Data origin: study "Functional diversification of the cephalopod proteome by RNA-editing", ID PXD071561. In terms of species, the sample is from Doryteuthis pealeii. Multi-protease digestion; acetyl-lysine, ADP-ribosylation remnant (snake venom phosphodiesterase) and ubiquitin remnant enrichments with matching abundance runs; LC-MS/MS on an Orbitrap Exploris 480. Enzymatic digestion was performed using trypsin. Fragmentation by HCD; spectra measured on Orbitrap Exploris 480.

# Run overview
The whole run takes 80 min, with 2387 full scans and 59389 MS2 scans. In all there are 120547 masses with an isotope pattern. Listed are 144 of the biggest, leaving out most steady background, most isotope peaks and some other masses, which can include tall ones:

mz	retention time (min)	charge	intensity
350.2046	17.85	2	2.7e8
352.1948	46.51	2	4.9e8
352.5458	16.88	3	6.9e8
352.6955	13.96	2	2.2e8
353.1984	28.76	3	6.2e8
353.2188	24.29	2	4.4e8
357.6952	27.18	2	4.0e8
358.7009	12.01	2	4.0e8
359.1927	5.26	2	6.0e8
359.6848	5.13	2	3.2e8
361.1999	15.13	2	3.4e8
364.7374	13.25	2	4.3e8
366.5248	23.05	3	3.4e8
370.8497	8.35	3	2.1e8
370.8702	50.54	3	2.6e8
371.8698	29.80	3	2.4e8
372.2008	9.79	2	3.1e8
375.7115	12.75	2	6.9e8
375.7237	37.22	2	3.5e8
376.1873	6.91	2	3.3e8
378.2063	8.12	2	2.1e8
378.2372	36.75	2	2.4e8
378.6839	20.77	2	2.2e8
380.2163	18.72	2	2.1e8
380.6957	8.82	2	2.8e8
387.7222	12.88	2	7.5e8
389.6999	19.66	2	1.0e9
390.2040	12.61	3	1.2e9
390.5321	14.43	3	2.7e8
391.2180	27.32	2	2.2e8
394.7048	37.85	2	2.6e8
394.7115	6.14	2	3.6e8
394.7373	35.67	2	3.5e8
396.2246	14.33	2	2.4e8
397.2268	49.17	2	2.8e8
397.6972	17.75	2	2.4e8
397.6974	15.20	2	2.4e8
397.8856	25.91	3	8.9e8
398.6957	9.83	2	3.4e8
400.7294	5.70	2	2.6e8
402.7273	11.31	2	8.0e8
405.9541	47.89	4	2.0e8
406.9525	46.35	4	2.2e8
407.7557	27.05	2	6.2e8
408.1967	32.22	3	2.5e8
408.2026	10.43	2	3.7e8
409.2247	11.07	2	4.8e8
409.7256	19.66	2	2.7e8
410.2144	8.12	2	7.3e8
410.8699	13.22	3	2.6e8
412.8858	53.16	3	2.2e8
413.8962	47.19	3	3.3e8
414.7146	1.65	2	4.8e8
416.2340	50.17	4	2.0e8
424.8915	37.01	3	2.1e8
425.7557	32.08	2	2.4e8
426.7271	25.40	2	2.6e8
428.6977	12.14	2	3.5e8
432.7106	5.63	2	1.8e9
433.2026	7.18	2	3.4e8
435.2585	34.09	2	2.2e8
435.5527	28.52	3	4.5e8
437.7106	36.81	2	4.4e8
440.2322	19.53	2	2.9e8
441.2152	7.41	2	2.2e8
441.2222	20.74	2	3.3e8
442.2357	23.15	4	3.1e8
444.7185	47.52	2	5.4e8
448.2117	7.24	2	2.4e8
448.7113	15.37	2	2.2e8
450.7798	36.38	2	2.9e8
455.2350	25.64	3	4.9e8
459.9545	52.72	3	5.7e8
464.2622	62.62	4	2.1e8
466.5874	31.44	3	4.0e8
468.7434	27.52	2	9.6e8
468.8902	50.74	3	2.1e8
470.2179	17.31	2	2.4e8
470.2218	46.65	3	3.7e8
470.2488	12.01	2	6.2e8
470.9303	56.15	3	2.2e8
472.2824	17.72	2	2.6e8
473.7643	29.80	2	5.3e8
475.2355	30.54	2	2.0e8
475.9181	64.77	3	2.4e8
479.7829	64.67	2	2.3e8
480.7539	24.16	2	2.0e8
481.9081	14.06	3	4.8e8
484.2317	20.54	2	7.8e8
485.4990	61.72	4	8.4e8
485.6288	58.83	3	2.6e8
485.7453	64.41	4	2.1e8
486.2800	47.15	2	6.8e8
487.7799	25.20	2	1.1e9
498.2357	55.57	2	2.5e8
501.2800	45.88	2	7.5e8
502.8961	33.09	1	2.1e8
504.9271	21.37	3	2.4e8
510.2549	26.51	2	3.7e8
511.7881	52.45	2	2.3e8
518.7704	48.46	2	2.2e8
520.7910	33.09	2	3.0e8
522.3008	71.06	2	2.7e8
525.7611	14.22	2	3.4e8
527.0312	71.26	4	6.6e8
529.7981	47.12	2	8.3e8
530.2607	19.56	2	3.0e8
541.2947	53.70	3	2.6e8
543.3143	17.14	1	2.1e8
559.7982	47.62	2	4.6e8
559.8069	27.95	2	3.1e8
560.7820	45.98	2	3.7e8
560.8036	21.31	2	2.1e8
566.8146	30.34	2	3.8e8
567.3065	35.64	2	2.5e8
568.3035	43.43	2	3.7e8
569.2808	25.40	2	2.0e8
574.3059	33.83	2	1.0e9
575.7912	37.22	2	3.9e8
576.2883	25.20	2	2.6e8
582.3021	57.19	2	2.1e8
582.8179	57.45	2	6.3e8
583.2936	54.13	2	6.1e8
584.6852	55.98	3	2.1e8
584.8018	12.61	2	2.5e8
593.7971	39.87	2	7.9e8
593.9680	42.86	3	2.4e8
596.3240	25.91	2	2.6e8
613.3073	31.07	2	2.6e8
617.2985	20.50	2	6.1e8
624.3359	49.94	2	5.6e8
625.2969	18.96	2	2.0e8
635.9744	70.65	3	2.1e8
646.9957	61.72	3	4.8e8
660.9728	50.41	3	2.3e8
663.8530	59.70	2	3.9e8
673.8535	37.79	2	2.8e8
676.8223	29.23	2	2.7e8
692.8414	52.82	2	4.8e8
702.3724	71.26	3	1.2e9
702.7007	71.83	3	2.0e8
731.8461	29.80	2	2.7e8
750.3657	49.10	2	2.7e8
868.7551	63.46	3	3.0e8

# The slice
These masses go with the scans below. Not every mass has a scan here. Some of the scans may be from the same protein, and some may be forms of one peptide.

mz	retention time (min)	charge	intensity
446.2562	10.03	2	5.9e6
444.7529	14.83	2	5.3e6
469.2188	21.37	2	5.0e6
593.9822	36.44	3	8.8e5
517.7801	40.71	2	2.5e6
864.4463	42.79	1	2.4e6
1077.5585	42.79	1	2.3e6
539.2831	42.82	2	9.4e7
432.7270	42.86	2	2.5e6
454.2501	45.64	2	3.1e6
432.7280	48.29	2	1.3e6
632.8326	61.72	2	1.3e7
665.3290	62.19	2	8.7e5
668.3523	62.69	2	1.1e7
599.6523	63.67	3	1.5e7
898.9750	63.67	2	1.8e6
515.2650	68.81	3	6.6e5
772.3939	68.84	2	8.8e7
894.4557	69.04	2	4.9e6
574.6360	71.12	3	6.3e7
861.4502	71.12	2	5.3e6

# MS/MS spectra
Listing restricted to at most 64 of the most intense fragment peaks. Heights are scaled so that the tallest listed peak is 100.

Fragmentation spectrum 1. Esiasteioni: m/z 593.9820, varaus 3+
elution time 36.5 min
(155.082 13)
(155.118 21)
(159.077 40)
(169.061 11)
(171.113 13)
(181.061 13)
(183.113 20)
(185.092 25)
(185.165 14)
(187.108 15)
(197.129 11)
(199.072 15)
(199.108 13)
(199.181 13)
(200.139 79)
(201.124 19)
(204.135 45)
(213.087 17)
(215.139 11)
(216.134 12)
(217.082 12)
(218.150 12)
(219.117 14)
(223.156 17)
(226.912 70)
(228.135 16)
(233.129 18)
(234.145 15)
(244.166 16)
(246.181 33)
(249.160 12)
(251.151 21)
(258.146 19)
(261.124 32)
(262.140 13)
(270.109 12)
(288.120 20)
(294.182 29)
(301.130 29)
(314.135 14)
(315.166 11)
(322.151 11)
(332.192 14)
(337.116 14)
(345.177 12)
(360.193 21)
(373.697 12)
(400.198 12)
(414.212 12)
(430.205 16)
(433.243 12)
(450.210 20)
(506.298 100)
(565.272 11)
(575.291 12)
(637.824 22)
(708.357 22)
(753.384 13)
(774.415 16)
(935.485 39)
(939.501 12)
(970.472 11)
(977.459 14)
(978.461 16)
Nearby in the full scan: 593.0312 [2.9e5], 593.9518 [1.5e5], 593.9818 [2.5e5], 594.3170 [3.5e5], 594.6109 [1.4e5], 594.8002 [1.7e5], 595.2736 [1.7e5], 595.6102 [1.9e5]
Peaks accounted for: 506.30 (y4); 200.14 (a2); 935.49 (y9); 246.18 (y2); 708.36 (y6); 637.82 (b12++); 360.19 (int(PYV)); 258.15 (int(GLS)); 228.14 (b2); 575.29 (y11++); 373.70 (b6++); 315.17 (int(GGLS))
Assignment: NLKKM[Oxidation]DVGGLSDPYVK
Confidence: 90%
Source protein: Synaptotagmin (Q25393, Doryteuthis pealeii)

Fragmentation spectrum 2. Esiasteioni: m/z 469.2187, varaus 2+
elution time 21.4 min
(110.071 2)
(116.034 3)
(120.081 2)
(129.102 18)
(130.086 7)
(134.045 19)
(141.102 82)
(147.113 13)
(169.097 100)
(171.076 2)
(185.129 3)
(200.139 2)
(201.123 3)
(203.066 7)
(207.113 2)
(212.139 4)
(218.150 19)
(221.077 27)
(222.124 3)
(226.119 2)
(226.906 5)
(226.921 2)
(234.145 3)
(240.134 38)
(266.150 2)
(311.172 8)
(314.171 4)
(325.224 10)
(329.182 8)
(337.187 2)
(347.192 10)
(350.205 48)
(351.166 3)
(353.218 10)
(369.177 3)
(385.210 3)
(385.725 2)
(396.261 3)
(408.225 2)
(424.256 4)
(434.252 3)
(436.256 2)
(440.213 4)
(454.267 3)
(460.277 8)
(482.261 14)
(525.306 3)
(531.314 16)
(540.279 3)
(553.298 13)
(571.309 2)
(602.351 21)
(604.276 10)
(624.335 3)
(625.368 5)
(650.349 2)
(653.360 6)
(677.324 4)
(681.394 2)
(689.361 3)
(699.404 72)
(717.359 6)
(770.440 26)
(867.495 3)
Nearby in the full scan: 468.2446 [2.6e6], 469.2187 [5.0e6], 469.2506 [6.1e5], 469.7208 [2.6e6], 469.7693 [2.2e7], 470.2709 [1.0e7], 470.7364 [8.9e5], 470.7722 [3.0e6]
Peaks accounted for: 221.08 (y2); 134.05 (y1); 604.28 (b6); 203.07 (y2-H2O); 653.36 (b7-CH4SO); 717.36 (b7); 212.14 (b2-CH4SO); 540.28 (b6-CH4SO); 689.36 (a7); 116.03 (y1-H2O)
Assignment: KM[Oxidation]DVGGLSD
Confidence: 55%
Source protein: Synaptotagmin (Q25393, Doryteuthis pealeii), if the peptide is right

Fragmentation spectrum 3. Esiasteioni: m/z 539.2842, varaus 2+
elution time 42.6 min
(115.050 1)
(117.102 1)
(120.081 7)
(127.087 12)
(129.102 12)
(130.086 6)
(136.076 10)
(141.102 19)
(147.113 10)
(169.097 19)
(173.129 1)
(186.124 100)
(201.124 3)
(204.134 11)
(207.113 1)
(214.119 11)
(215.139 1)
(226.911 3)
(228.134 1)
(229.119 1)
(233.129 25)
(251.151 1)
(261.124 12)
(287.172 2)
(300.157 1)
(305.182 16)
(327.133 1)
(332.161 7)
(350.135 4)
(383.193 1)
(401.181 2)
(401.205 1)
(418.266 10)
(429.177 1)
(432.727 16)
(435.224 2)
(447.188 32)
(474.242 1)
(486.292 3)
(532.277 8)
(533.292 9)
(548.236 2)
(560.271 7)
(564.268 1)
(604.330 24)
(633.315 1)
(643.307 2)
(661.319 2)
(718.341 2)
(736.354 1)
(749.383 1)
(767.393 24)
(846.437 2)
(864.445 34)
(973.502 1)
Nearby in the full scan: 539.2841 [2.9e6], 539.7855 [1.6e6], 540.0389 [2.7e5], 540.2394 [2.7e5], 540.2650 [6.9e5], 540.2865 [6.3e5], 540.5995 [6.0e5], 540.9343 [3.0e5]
Peaks accounted for: 186.12 (a2); 864.45 (y8); 447.19 (int(PYAD)); 233.13 (int(PY-CO)); 604.33 (y6); 767.39 (y7); 305.18 (y3); 432.73 (y8++); 129.10 (y1-H2O); 261.12 (int(PY)); 214.12 (b2); 204.13 (y2); 418.27 (y4); 136.08 (imm Y); 147.11 (y1); 533.29 (y5); 332.16 (int(PYA)); 560.27 (int(PYADI)); 130.09 (y1-NH3); 350.14 (int(YAD)); 201.12 (int(DI-CO)); 661.32 (int(PYADIT)); 846.44 (y8-H2O); 287.17 (y3-H2O); 215.14 (int(IT)); 300.16 (int(ADI)); 749.38 (y7-H2O); 401.21 (int(ADIT)); 229.12 (int(DI))
Assignment: NVPYADITGK
Confidence: 99%
Source protein: Synaptotagmin (Q25393, Doryteuthis pealeii)

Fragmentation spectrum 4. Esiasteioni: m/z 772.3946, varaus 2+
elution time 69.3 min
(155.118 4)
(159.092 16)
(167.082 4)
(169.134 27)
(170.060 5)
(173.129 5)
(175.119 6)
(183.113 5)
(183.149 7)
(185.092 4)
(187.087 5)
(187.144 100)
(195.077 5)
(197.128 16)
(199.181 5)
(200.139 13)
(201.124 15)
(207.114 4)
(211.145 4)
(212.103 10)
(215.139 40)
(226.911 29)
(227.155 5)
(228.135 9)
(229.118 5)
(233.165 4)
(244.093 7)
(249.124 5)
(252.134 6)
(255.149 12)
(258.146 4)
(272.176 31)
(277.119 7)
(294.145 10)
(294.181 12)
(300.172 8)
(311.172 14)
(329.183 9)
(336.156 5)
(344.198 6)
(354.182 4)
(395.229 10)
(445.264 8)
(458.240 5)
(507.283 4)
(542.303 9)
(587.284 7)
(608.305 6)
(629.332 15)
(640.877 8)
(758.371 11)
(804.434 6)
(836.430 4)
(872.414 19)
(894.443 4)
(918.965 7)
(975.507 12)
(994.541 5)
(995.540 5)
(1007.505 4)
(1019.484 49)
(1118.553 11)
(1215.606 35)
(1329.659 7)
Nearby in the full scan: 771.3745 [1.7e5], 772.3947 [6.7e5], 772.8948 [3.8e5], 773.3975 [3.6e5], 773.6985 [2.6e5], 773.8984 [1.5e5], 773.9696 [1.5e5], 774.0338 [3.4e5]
Peaks accounted for: 187.14 (a2); 1019.48 (y8); 215.14 (b2); 1215.61 (y10); 872.41 (y7); 197.13 (b2-H2O); 629.33 (y5); 311.17 (b3-H2O); 200.14 (int(LN-CO)); 294.18 (y2); 758.37 (y6); 1118.55 (y9); 395.23 (y3); 212.10 (int(NP)); 329.18 (b3); 228.14 (int(LN)); 542.30 (y4); 1329.66 (y11); 244.09 (int(NE)); 587.28 (int(PVFNE)); 344.20 (int(PVF)); 608.31 (y10++); 249.12 (int(FT)); 336.16 (int(SFT)); 458.24 (int(NPVF))
Assignment: TLNPVFNESFTFK
Confidence: 99%
Source protein: Synaptotagmin (Q25393, Doryteuthis pealeii)

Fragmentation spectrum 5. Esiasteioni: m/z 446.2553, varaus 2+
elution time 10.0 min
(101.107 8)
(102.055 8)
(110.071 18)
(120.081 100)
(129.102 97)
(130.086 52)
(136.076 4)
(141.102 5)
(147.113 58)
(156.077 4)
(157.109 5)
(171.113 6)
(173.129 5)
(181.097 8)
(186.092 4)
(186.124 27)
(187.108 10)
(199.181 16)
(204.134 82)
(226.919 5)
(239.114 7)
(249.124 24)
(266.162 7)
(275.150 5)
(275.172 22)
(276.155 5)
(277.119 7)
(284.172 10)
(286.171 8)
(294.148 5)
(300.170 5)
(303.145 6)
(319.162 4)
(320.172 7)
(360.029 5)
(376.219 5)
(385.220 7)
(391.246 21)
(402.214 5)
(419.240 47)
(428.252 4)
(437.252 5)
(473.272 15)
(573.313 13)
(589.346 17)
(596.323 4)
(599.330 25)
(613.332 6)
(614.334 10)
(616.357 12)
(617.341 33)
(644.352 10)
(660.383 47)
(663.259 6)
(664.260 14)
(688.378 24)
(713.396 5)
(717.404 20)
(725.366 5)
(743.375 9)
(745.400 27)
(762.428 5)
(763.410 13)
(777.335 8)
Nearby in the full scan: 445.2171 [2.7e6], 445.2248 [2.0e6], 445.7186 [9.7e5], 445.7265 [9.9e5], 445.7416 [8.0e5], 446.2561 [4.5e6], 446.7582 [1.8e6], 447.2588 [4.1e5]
Peaks accounted for: 129.10 (y1-H2O); 204.13 (y2); 147.11 (y1); 130.09 (y1-NH3); 419.24 (b3); 660.38 (a6); 617.34 (b5); 745.40 (b7); 186.12 (y2-H2O); 599.33 (b5-H2O); 688.38 (b6); 275.17 (y3); 391.25 (a3); 717.40 (a7); 589.35 (a5); 473.27 (y5); 187.11 (y2-NH3); 101.11 (imm K); 320.17 (b2); 303.15 (b2-NH3); 300.17 (b5-H2O++); 437.25 (precursor-H2O++); 402.21 (b3-NH3); 376.22 (y4); 136.08 (imm Y)
Assignment: RYVPTAGK
Confidence: 99%
Source protein: Synaptotagmin (Q25393, Doryteuthis pealeii)

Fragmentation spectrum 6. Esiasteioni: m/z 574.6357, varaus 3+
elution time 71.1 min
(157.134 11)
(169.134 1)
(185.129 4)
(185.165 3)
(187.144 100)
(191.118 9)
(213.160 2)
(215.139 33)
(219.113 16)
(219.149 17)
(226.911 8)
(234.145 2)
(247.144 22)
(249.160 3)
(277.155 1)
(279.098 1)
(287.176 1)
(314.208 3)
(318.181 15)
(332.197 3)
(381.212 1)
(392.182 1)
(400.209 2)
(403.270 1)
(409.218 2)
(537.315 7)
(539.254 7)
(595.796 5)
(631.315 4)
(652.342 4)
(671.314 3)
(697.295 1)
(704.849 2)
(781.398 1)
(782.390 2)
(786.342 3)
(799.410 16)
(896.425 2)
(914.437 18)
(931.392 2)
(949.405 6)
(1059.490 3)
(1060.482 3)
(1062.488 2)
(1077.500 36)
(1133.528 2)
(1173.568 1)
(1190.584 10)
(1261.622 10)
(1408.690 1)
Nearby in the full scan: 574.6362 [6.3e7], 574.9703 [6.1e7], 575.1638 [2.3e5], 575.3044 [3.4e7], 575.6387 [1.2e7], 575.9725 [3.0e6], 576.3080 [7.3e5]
Peaks accounted for: 187.14 (a2); 1077.50 (y8); 215.14 (b2); 247.14 (int(VF)); 914.44 (y7); 219.15 (int(VF-CO)); 219.11 (int(FA)); 799.41 (y6); 318.18 (int(VFA)); 157.13 (int(AI-CO)); 1261.62 (y10); 1190.58 (y9); 191.12 (int(FA-CO)); 537.32 (y4); 539.25 (y8++); 595.80 (y9++); 185.13 (int(AI)); 652.34 (y5); 631.32 (y10++); 1060.48 (y8-NH3); 249.16 (int(IY-CO)); 185.17 (int(LV-CO)); 332.20 (int(FAI)); 1059.49 (y8-H2O); 314.21 (b3); 234.15 (y2); 896.43 (y7-H2O); 213.16 (int(LV)); 782.39 (y6-NH3); 704.85 (y11++); 400.21 (y6++); 1408.69 (y11); 279.10 (int(YD)); 381.21 (y3); 781.40 (y6-H2O); 392.18 (int(IYD)); 1173.57 (y9-NH3); 277.16 (int(IY))
Assignment: TLVFAIYDFDRFSK
Confidence: 99%
Source protein: Synaptotagmin (Q25393, Doryteuthis pealeii)

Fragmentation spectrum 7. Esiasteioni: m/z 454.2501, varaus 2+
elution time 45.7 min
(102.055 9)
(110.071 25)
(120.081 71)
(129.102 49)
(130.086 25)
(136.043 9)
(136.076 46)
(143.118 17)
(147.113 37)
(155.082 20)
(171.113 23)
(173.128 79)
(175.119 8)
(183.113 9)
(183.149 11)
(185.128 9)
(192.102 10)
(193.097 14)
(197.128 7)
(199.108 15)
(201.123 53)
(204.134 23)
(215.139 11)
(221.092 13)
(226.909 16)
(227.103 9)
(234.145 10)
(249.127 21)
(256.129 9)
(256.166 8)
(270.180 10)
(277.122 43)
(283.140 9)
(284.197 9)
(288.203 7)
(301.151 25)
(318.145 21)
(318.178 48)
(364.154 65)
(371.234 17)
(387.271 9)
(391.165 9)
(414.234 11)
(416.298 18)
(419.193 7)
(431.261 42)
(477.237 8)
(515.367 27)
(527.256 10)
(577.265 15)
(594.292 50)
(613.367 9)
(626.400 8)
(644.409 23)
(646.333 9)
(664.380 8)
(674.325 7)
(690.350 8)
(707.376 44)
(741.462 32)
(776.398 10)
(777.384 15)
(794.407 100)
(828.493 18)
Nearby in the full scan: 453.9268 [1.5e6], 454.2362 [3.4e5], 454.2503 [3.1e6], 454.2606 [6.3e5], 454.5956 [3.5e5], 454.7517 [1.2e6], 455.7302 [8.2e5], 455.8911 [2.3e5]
Peaks accounted for: 794.41 (y7); 173.13 (a2); 364.15 (int(SLM[Dioxidation])); 201.12 (b2); 594.29 (y5); 129.10 (y1-H2O); 318.18 (y3); 707.38 (y6); 277.12 (int(LM[Dioxidation])); 431.26 (y4); 147.11 (y1); 130.09 (y1-NH3); 301.15 (y3-NH3); 204.13 (y2); 249.13 (int(LM[Dioxidation]-CO)); 777.38 (y7-NH3); 577.27 (y5-NH3); 414.23 (y4-NH3); 776.40 (y7-H2O); 183.11 (b2-H2O); 391.17 (int(M[Dioxidation]LN)); 477.24 (b4); 690.35 (y6-NH3)
Assignment: ISLM[Dioxidation]LNGK
Confidence: 90%
Source protein: Synaptotagmin (Q25393, Doryteuthis pealeii)

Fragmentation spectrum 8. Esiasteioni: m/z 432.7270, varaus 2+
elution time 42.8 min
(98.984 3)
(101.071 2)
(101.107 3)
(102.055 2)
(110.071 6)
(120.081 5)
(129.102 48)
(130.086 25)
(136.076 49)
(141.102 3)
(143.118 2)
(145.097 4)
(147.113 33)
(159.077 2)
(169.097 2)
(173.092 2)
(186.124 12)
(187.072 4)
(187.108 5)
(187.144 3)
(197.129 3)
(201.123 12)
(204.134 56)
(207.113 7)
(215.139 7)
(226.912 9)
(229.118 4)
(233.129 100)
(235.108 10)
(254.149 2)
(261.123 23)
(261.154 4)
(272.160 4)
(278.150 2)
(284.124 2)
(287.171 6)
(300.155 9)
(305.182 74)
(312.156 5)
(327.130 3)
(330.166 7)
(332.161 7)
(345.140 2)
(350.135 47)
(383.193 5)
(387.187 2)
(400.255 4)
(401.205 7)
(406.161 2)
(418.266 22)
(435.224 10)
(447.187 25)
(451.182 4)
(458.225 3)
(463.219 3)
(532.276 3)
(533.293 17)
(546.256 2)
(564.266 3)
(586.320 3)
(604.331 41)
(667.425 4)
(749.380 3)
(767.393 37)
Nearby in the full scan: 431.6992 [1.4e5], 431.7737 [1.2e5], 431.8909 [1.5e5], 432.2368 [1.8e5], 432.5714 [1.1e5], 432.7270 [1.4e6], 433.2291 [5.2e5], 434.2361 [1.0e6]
Relative to scan 3, this peptide measures about 213.11 Da lighter. Recurring here: scan 3's y1, y2, y3, y4, y5, y6 and y7.
Peaks accounted for: 233.13 (a2); 305.18 (y3); 204.13 (y2); 136.08 (imm Y); 129.10 (y1-H2O); 350.14 (int(YAD)); 604.33 (y6); 767.39 (y7); 147.11 (y1); 130.09 (y1-NH3); 447.19 (b4); 261.12 (b2); 418.27 (y4); 533.29 (y5); 186.12 (y2-H2O); 201.12 (y4-NH3++); 235.11 (int(YA)); 300.16 (int(ADI)); 215.14 (int(IT)); 330.17 (int(DIT)); 207.11 (int(YA-CO)); 401.21 (int(ADIT)); 332.16 (b3); 287.17 (y3-H2O); 187.11 (y2-NH3); 312.16 (int(DIT-H2O)); 229.12 (int(DI)); 272.16 (int(ITG)); 400.26 (y4-H2O); 187.07 (int(AD)); 101.11 (imm K); 463.22 (int(YADI)); 749.38 (y7-H2O); 197.13 (int(IT-H2O)); 187.14 (int(IT-CO)); 586.32 (y6-H2O); 254.15 (int(ITG-H2O)); 159.08 (int(TG)); 387.19 (int(DITG))
Assignment: PYADITGK
Confidence: 99%
Source protein: Synaptotagmin (Q25393, Doryteuthis pealeii)

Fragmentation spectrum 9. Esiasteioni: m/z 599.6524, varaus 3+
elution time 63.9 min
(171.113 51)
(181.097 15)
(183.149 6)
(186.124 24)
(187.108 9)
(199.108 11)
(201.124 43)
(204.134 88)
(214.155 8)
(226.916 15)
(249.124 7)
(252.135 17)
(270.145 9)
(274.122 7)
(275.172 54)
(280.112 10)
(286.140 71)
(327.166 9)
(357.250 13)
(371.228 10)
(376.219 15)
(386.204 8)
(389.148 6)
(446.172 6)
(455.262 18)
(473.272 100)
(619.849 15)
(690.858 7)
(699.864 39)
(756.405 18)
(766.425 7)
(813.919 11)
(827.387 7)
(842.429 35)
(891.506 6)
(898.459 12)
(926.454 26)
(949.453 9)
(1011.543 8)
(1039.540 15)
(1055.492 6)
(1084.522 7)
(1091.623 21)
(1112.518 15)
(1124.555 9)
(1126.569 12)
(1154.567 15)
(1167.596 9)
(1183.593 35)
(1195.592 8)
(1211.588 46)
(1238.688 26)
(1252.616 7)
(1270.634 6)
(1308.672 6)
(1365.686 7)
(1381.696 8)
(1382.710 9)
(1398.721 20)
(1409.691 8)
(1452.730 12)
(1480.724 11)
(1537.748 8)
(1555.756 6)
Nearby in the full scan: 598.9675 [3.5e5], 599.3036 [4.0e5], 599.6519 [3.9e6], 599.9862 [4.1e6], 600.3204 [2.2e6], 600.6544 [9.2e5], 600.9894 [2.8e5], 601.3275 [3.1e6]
Relative to scan 5, this peptide measures about 905.44 Da heavier. The peaks in common include that scan's y2, y3, y4 and y5.
Peaks accounted for: 473.27 (y5); 204.13 (y2); 286.14 (b3); 275.17 (y3); 171.11 (b2); 201.12 (int(SL)); 699.86 (y12++); 842.43 (y15++); 1238.69 (y11); 186.12 (y2-H2O); 1091.62 (y10); 1398.72 (y12); 756.41 (y13++); 455.26 (y5-H2O); 252.14 (int(PTA-H2O)); 181.10 (int(PT-H2O)); 619.85 (y11++); 376.22 (y4); 199.11 (int(PT)); 813.92 (y14++); 1382.71 (y12-NH3 isotope); 327.17 (int(PTAG)); 270.15 (int(PTA)); 187.11 (y2-NH3); 1381.70 (y12-NH3); 274.12 (int(IC[Carbamidomethyl])); 690.86 (y12-H2O++); 389.15 (int(DIC[Carbamidomethyl])); 891.51 (y8); 446.17 (int(GDIC[Carbamidomethyl]))
Assignment: LGDIC[Carbamidomethyl]FSLRYVPTAGK
Confidence: 99%
Source protein: Synaptotagmin (Q25393, Doryteuthis pealeii)

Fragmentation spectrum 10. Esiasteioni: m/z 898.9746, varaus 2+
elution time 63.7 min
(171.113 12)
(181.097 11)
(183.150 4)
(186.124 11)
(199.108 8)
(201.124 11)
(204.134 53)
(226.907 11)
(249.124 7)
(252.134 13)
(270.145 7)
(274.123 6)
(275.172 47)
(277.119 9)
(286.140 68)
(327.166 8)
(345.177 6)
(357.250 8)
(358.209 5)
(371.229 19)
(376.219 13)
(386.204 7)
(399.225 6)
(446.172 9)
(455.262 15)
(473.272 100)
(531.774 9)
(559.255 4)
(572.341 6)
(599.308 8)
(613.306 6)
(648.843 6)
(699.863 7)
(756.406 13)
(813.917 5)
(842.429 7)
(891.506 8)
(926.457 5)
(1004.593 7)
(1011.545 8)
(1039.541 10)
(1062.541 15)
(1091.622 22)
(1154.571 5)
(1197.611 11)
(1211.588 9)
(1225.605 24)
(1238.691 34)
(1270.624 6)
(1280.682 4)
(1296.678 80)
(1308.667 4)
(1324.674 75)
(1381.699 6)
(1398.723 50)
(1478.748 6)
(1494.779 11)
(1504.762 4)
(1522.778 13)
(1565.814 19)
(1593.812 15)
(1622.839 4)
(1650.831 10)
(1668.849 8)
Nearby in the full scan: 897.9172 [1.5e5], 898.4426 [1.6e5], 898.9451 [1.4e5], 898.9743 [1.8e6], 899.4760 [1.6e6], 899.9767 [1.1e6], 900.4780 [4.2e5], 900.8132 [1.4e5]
The same neutral mass as scan 9, in a different charge state and at about the same time. Shared peaks include scan 9's y8, y10, y11, y12, y12++, y13++, y14++ and y15++.
Peaks accounted for: 473.27 (y5); 1296.68 (a11); 1324.67 (b11); 286.14 (b3); 204.13 (y2); 1398.72 (y12); 275.17 (y3); 1238.69 (y11); 1225.61 (b10); 1091.62 (y10); 371.23 (a4); 1565.81 (a14); 1062.54 (b9); 455.26 (y5-H2O); 1593.81 (b14); 376.22 (y4); 252.13 (int(PTA-H2O)); 1522.78 (b13); 756.41 (y13++); 171.11 (b2); 1494.78 (y13-NH3); 181.10 (int(PT-H2O)); 201.12 (int(SL)); 186.12 (y2-H2O); 1197.61 (a10); 1650.83 (b15); 531.77 (b9++); 446.17 (int(GDIC[Carbamidomethyl])); 327.17 (int(PTAG)); 199.11 (int(PT)); 891.51 (y8); 1004.59 (y9); 842.43 (y15++); 270.15 (int(PTA)); 699.86 (y12++); 1381.70 (y12-NH3); 613.31 (b10++); 399.23 (b4); 572.34 (y6); 274.12 (int(IC[Carbamidomethyl])); 813.92 (y14++); 358.21 (y4-H2O); 1622.84 (a15); 559.26 (b5); 1504.76 (b13-H2O)
Assignment: LGDIC[Carbamidomethyl]FSLRYVPTAGK
Confidence: 99%
Source protein: Synaptotagmin (Q25393, Doryteuthis pealeii)

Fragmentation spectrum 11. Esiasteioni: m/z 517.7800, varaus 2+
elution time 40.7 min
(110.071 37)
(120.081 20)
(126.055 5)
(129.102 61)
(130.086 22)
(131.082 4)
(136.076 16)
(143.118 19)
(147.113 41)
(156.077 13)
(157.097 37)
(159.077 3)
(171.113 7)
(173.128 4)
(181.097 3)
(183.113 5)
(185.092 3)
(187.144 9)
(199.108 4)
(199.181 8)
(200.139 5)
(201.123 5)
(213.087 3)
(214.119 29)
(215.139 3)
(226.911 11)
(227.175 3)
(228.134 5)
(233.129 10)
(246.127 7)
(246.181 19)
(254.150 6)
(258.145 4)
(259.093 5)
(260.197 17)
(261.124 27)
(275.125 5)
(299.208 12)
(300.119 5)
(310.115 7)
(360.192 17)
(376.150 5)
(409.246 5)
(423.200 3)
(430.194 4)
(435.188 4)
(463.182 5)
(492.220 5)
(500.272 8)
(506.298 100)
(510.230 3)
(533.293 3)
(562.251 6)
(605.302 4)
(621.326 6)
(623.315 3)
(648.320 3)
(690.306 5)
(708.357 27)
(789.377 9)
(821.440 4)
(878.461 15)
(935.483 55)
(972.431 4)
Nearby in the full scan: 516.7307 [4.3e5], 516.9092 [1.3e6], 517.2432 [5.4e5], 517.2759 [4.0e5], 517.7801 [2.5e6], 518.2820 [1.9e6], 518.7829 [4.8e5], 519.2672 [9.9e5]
Relative to scan 1, this peptide measures about 745.38 Da lighter. Recurring here: scan 1's y2, y4, y6 and y9.
Peaks accounted for: 506.30 (y4); 129.10 (a2); 935.48 (y9); 147.11 (y1); 157.10 (b2); 214.12 (b3); 708.36 (y6); 261.12 (int(PY)); 130.09 (y1-NH3); 246.18 (y2); 143.12 (int(GL-CO)); 360.19 (int(PYV)); 136.08 (imm Y); 878.46 (y8); 233.13 (int(PY-CO)); 789.38 (b8); 171.11 (int(GL)); 621.33 (y5); 463.18 (int(SDPY)); 228.13 (int(GGL)); 201.12 (int(LS)); 409.25 (y3); 183.11 (int(LS-H2O)); 300.12 (int(SDP)); 376.15 (int(DPY)); 258.15 (int(GLS)); 821.44 (y7); 173.13 (int(LS-CO)); 185.09 (int(DP-CO)); 213.09 (int(DP))
Assignment: VGGLSDPYVK
Confidence: 99%
Source protein: Synaptotagmin (Q25393, Doryteuthis pealeii)

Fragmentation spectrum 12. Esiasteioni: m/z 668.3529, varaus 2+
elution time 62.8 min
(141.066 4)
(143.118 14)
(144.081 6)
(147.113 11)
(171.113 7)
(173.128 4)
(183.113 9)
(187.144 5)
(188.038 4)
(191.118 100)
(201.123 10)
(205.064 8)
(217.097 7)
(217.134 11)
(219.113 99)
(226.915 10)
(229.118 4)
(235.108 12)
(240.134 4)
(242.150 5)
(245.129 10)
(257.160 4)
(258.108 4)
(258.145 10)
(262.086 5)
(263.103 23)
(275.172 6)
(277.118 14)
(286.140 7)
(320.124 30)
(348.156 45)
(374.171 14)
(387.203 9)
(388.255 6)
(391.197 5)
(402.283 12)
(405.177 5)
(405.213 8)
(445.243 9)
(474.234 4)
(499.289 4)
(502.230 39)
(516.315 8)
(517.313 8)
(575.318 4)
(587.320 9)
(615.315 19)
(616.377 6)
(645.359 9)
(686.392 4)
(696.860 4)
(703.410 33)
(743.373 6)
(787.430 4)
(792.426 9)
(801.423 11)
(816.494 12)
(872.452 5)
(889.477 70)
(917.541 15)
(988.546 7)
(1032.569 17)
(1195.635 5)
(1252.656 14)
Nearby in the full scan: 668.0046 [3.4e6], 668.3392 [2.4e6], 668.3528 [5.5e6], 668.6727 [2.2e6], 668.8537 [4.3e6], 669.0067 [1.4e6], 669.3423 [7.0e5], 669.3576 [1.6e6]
Peaks accounted for: 191.12 (a2); 219.11 (b2); 889.48 (y7); 348.16 (b3); 502.23 (int(PFEQ)); 615.32 (int(PFEQI)); 374.17 (int(PFE)); 277.12 (int(FE)); 147.11 (y1); 217.13 (int(PF-CO)); 245.13 (int(PF)); 201.12 (int(EV-CO)); 258.15 (y2-NH3); 645.36 (y5); 445.24 (y7++); 792.43 (y6); 516.32 (y4); 988.55 (y8); 743.37 (int(PFEQIQ)); 388.26 (y3); 275.17 (y2); 242.15 (int(QI)); 405.18 (int(FEQ)); 872.45 (y7-NH3); 258.11 (int(EQ)); 499.29 (y4-NH3); 257.16 (y2-H2O); 229.12 (int(EV))
Assignment: AFEVPFEQIQK
Confidence: 99%
Source protein: Synaptotagmin (Q25393, Doryteuthis pealeii)

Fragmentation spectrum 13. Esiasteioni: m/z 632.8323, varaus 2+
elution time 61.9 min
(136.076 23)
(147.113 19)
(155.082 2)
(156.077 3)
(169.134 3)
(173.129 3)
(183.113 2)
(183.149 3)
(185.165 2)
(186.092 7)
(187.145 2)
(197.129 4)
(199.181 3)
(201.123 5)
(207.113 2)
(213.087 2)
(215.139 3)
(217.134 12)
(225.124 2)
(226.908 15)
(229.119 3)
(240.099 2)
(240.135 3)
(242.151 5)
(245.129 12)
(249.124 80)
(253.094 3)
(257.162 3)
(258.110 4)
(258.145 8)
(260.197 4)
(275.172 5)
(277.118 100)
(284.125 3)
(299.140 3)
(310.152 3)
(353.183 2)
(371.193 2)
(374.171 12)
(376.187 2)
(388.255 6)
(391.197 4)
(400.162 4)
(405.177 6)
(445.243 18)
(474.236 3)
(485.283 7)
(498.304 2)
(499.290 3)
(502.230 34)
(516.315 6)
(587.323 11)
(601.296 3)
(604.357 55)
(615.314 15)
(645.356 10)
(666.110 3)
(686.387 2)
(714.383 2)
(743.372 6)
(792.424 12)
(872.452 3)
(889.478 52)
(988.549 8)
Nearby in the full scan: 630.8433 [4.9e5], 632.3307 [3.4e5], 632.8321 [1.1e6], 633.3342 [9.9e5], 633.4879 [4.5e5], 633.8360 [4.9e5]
Relative to scan 12, this peptide measures about 71.04 Da lighter. The peaks in common include that scan's y2, y3, y4, y5, y6, y7, y7++ and y8. Moved by the same mass: that scan's b3 to 277.12 (b2 here).
Peaks accounted for: 277.12 (b2); 249.12 (a2); 889.48 (y7); 502.23 (int(PFEQ)); 147.11 (y1); 445.24 (y7++); 615.31 (int(PFEQI)); 245.13 (int(PF)); 792.42 (y6); 217.13 (int(PF-CO)); 374.17 (int(PFE)); 645.36 (y5); 258.15 (y2-NH3); 988.55 (y8); 516.32 (y4); 405.18 (int(FEQ)); 388.26 (y3); 743.37 (int(PFEQIQ)); 275.17 (y2); 242.15 (int(QI)); 201.12 (int(EV-CO)); 197.13 (int(VP)); 258.11 (int(EQ)); 499.29 (y4-NH3); 169.13 (int(VP-CO)); 229.12 (int(EV)); 872.45 (y7-NH3); 257.16 (y2-H2O); 353.18 (int(EQI-H2O)); 376.19 (b3); 371.19 (int(EQI)); 240.10 (int(EQ-H2O)); 498.30 (y4-H2O)
Assignment: FEVPFEQIQK
Confidence: 99%
Source protein: Synaptotagmin (Q25393, Doryteuthis pealeii)

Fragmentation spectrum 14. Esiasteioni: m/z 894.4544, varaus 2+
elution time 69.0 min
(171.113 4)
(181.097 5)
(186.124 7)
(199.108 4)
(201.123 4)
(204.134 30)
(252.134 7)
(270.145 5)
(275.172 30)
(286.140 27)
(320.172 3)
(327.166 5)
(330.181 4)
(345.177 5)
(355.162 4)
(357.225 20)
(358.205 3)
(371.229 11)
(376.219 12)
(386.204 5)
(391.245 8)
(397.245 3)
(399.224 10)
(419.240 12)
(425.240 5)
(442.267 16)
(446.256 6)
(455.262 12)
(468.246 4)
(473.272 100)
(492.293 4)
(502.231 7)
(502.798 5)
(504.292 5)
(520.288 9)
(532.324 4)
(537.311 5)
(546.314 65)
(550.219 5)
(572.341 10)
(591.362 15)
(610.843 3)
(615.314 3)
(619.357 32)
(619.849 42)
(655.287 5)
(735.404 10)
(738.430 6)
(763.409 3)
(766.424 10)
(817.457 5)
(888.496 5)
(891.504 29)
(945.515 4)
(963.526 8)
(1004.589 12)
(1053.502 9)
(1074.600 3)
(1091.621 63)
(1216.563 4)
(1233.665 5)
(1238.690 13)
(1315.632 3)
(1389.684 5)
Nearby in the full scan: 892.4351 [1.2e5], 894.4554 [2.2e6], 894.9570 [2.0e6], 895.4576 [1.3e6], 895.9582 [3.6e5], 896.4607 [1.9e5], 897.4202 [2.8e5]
Relative to scan 10, the neutral mass is about 9.04 Da lighter. The peaks in common include that scan's y3, y4, y5, y6, y8, y9, y10 and y11. Moved by the same mass: that scan's b5 to 550.22, b9 to 1053.50, b10 to 1216.56, b11 to 1315.63, y12 to 1389.68.
Peaks accounted for: 473.27 (y5); 546.31 (y10++); 1091.62 (y10); 619.85 (y11++); 275.17 (y3); 204.13 (y2); 891.50 (y8); 286.14 (b3); 357.23 (int(SLR)); 1238.69 (y11); 376.22 (y4); 455.26 (y5-H2O); 1004.59 (y9); 419.24 (int(RYV)); 371.23 (a4); 572.34 (y6); 399.22 (b4); 735.40 (y7); 1053.50 (b9); 520.29 (int(SLRY)); 186.12 (y2-H2O); 252.13 (int(PTA-H2O)); 446.26 (y8++); 537.31 (y10-H2O++); 181.10 (int(PT-H2O)); 502.80 (y9++); 270.15 (int(PTA)); 327.17 (int(PTAG)); 504.29 (int(FSLR)); 1389.68 (y12); 550.22 (b5); 201.12 (int(SL)); 171.11 (b2); 1216.56 (b10); 199.11 (int(PT)); 532.32 (int(LRYV)); 610.84 (y11-H2O++); 320.17 (int(RY)); 1315.63 (b11); 1074.60 (y10-NH3); 358.21 (y4-H2O)
Assignment: LGDIC[Trioxidation]FSLRYVPTAGK
Confidence: 90%
Source protein: Synaptotagmin (Q25393, Doryteuthis pealeii)

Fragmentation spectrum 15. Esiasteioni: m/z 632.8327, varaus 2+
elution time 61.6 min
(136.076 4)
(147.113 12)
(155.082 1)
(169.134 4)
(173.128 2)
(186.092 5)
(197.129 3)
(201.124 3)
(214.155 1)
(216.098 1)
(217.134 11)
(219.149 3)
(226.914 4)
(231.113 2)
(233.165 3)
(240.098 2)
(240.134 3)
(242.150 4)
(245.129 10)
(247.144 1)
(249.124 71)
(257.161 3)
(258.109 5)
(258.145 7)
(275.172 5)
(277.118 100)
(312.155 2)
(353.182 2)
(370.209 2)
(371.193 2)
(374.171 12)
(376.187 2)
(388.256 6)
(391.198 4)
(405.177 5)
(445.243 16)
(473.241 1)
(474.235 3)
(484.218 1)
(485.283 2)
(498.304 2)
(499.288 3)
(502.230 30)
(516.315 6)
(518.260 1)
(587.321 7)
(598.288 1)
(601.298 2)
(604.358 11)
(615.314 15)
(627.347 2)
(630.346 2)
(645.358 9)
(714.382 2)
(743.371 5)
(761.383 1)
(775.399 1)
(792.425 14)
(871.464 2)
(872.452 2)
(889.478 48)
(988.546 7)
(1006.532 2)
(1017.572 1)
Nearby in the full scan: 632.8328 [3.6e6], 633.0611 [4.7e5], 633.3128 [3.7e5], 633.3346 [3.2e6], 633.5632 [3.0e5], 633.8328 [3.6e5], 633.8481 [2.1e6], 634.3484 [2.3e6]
Same precursor as scan 13 and at about the same time. Recurring here: that scan's y2, y3, y4, y5, y6, y7, y7++ and y8.
Peaks accounted for: 277.12 (b2); 249.12 (a2); 889.48 (y7); 502.23 (int(PFEQ)); 445.24 (y7++); 615.31 (int(PFEQI)); 792.43 (y6); 147.11 (y1); 374.17 (int(PFE)); 217.13 (int(PF-CO)); 245.13 (int(PF)); 645.36 (y5); 988.55 (y8); 258.15 (y2-NH3); 388.26 (y3); 516.32 (y4); 275.17 (y2); 743.37 (int(PFEQIQ)); 405.18 (int(FEQ)); 258.11 (int(EQ)); 242.15 (int(QI)); 169.13 (int(VP-CO)); 257.16 (y2-H2O); 499.29 (y4-NH3); 197.13 (int(VP)); 872.45 (y7-NH3); 353.18 (int(EQI-H2O)); 498.30 (y4-H2O); 627.35 (y5-H2O); 376.19 (b3); 371.19 (int(EQI)); 871.46 (y7-H2O); 370.21 (int(QIQ)); 240.10 (int(EQ-H2O)); 473.24 (b4); 518.26 (int(FEQI)); 775.40 (y6-NH3); 214.16 (int(QI-CO))
Assignment: FEVPFEQIQK
Confidence: 99%
Source protein: Synaptotagmin (Q25393, Doryteuthis pealeii)

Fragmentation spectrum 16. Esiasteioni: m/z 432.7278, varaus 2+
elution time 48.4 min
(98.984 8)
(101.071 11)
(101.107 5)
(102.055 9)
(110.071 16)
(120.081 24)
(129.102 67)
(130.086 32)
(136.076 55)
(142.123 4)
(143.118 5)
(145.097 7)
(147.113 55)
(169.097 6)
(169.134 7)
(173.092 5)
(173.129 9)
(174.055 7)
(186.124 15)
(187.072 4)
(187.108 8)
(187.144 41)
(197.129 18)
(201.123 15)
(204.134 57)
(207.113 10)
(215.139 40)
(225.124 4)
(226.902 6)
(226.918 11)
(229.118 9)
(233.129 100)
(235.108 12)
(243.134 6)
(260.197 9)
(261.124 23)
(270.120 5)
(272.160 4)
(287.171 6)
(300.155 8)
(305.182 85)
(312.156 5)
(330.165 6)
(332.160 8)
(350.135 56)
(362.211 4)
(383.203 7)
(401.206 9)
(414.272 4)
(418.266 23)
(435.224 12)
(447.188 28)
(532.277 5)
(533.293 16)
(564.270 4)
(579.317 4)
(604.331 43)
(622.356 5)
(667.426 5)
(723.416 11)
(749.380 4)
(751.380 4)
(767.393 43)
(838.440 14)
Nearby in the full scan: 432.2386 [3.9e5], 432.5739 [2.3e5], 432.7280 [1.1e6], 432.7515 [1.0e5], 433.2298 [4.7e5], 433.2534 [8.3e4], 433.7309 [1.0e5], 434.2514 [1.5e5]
The same precursor as scan 8, but 6 min later. The peaks in common include that scan's b4, y1, y2, y3, y4, y5, y6 and y7.
Peaks accounted for: 233.13 (a2); 305.18 (y3); 129.10 (y1-H2O); 204.13 (y2); 350.14 (int(YAD)); 136.08 (imm Y); 147.11 (y1); 767.39 (y7); 604.33 (y6); 187.14 (int(IT-CO)); 215.14 (int(IT)); 130.09 (y1-NH3); 447.19 (b4); 418.27 (y4); 261.12 (b2); 197.13 (int(IT-H2O)); 533.29 (y5); 201.12 (y4-NH3++); 186.12 (y2-H2O); 235.11 (int(YA)); 207.11 (int(YA-CO)); 401.21 (int(ADIT)); 229.12 (int(DI)); 300.16 (int(ADI)); 187.11 (y2-NH3); 332.16 (b3); 330.17 (int(DIT)); 287.17 (y3-H2O); 312.16 (int(DIT-H2O)); 101.11 (imm K); 272.16 (int(ITG)); 749.38 (y7-H2O); 187.07 (int(AD))
Assignment: PYADITGK
Confidence: 99%
Source protein: Synaptotagmin (Q25393, Doryteuthis pealeii)

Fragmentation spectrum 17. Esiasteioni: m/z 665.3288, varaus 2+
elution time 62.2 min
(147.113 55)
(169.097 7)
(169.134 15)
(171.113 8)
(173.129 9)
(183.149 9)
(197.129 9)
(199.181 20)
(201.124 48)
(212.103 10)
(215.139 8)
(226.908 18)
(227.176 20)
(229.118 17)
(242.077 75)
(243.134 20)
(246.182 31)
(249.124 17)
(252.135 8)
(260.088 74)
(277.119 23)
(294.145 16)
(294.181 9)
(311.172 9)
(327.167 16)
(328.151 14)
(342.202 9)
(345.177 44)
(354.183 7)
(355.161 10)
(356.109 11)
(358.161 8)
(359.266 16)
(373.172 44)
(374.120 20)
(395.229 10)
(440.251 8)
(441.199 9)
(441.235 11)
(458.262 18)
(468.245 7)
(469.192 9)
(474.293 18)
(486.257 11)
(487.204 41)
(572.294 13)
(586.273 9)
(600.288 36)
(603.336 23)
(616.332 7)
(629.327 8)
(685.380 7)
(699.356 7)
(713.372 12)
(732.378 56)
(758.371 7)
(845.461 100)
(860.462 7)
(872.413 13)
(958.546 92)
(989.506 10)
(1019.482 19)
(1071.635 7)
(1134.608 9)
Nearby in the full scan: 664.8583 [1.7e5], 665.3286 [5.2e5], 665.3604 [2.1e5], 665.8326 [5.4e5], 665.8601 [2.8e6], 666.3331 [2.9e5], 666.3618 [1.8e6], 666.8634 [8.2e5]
Against scan 4, the neutral mass is about 214.13 Da lighter. Recurring here: that scan's y2, y3, y5, y6, y7 and y8.
Peaks accounted for: 147.11 (y1); 1019.48 (y8); 294.15 (b3-NH3); 872.41 (y7); 395.23 (y3); 212.10 (b2); 311.17 (b3); 294.18 (y2); 629.33 (y5); 758.37 (y6)
Assignment: NPVFNESFTFK
Confidence: 90%
Source protein: Synaptotagmin (Q25393, Doryteuthis pealeii)

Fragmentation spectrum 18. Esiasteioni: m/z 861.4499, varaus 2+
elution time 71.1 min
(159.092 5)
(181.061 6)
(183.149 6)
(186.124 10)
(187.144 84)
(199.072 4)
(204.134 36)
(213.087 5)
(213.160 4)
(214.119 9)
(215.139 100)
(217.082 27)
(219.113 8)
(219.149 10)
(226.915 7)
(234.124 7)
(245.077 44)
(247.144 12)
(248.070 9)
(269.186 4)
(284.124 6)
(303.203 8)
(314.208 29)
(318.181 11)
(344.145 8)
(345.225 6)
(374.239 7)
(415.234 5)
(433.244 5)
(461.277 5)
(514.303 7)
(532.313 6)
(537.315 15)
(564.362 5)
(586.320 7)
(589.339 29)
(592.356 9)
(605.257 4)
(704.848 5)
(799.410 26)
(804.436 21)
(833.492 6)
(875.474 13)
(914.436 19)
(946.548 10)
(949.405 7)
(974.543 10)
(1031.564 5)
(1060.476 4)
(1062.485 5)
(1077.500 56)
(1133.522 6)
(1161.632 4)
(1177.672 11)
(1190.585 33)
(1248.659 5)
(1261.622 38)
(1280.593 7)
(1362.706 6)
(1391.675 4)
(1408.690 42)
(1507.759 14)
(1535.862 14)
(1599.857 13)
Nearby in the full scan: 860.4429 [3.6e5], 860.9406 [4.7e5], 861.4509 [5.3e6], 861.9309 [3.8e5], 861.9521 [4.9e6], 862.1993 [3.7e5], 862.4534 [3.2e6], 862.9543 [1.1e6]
Same neutral mass as scan 6, at another charge and at about the same time. Shared peaks include that scan's y4, y6, y7, y8, y9, y10, y11 and y11++.
Peaks accounted for: 215.14 (b2); 187.14 (a2); 1077.50 (y8); 1408.69 (y11); 1261.62 (y10); 1190.59 (y9); 314.21 (b3); 799.41 (y6); 914.44 (y7); 537.32 (y4); 1507.76 (y12); 247.14 (int(VF)); 318.18 (int(VFA)); 219.15 (int(VF-CO)); 219.11 (int(FA)); 514.30 (b5-H2O); 532.31 (b5); 704.85 (y11++); 461.28 (b4); 1391.68 (y11-NH3); 213.16 (int(LV)); 1060.48 (y8-NH3)
Assignment: TLVFAIYDFDRFSK
Confidence: 99%
Source protein: Synaptotagmin (Q25393, Doryteuthis pealeii)

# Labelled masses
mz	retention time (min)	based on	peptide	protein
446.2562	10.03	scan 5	RYVPTAGK	Synaptotagmin (Q25393)
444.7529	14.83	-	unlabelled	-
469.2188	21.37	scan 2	KM[Oxidation]DVGGLSD (uncertain)	Synaptotagmin (Q25393), if the peptide is right
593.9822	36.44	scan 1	NLKKM[Oxidation]DVGGLSDPYVK	Synaptotagmin (Q25393)
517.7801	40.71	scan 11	VGGLSDPYVK	Synaptotagmin (Q25393)
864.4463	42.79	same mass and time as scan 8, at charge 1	PYADITGK	Synaptotagmin (Q25393)
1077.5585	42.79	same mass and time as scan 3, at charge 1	NVPYADITGK	Synaptotagmin (Q25393)
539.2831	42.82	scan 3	NVPYADITGK	Synaptotagmin (Q25393)
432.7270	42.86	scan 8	PYADITGK	Synaptotagmin (Q25393)
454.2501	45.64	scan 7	ISLM[Dioxidation]LNGK	Synaptotagmin (Q25393)
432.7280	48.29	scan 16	PYADITGK	Synaptotagmin (Q25393)
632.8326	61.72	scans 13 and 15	FEVPFEQIQK	Synaptotagmin (Q25393)
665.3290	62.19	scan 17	NPVFNESFTFK	Synaptotagmin (Q25393)
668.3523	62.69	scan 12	AFEVPFEQIQK	Synaptotagmin (Q25393)
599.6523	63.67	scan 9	LGDIC[Carbamidomethyl]FSLRYVPTAGK	Synaptotagmin (Q25393)
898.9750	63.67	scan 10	LGDIC[Carbamidomethyl]FSLRYVPTAGK	Synaptotagmin (Q25393)
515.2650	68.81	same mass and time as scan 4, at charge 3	TLNPVFNESFTFK	Synaptotagmin (Q25393)
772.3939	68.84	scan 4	TLNPVFNESFTFK	Synaptotagmin (Q25393)
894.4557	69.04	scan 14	LGDIC[Trioxidation]FSLRYVPTAGK	Synaptotagmin (Q25393)
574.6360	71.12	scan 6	TLVFAIYDFDRFSK	Synaptotagmin (Q25393)
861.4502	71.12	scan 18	TLVFAIYDFDRFSK	Synaptotagmin (Q25393)

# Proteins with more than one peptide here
- Scans 1, 3, 4, 5, 6, 7, 8, 9, 10, 11, 12, 13, 14, 15, 16, 17 and 18: 12 peptides of Synaptotagmin (Q25393, Doryteuthis pealeii). These scans cover residues 208-244, 283-298, 308-331 and 354-364 of its 424 residues. Scan 2 may belong here too.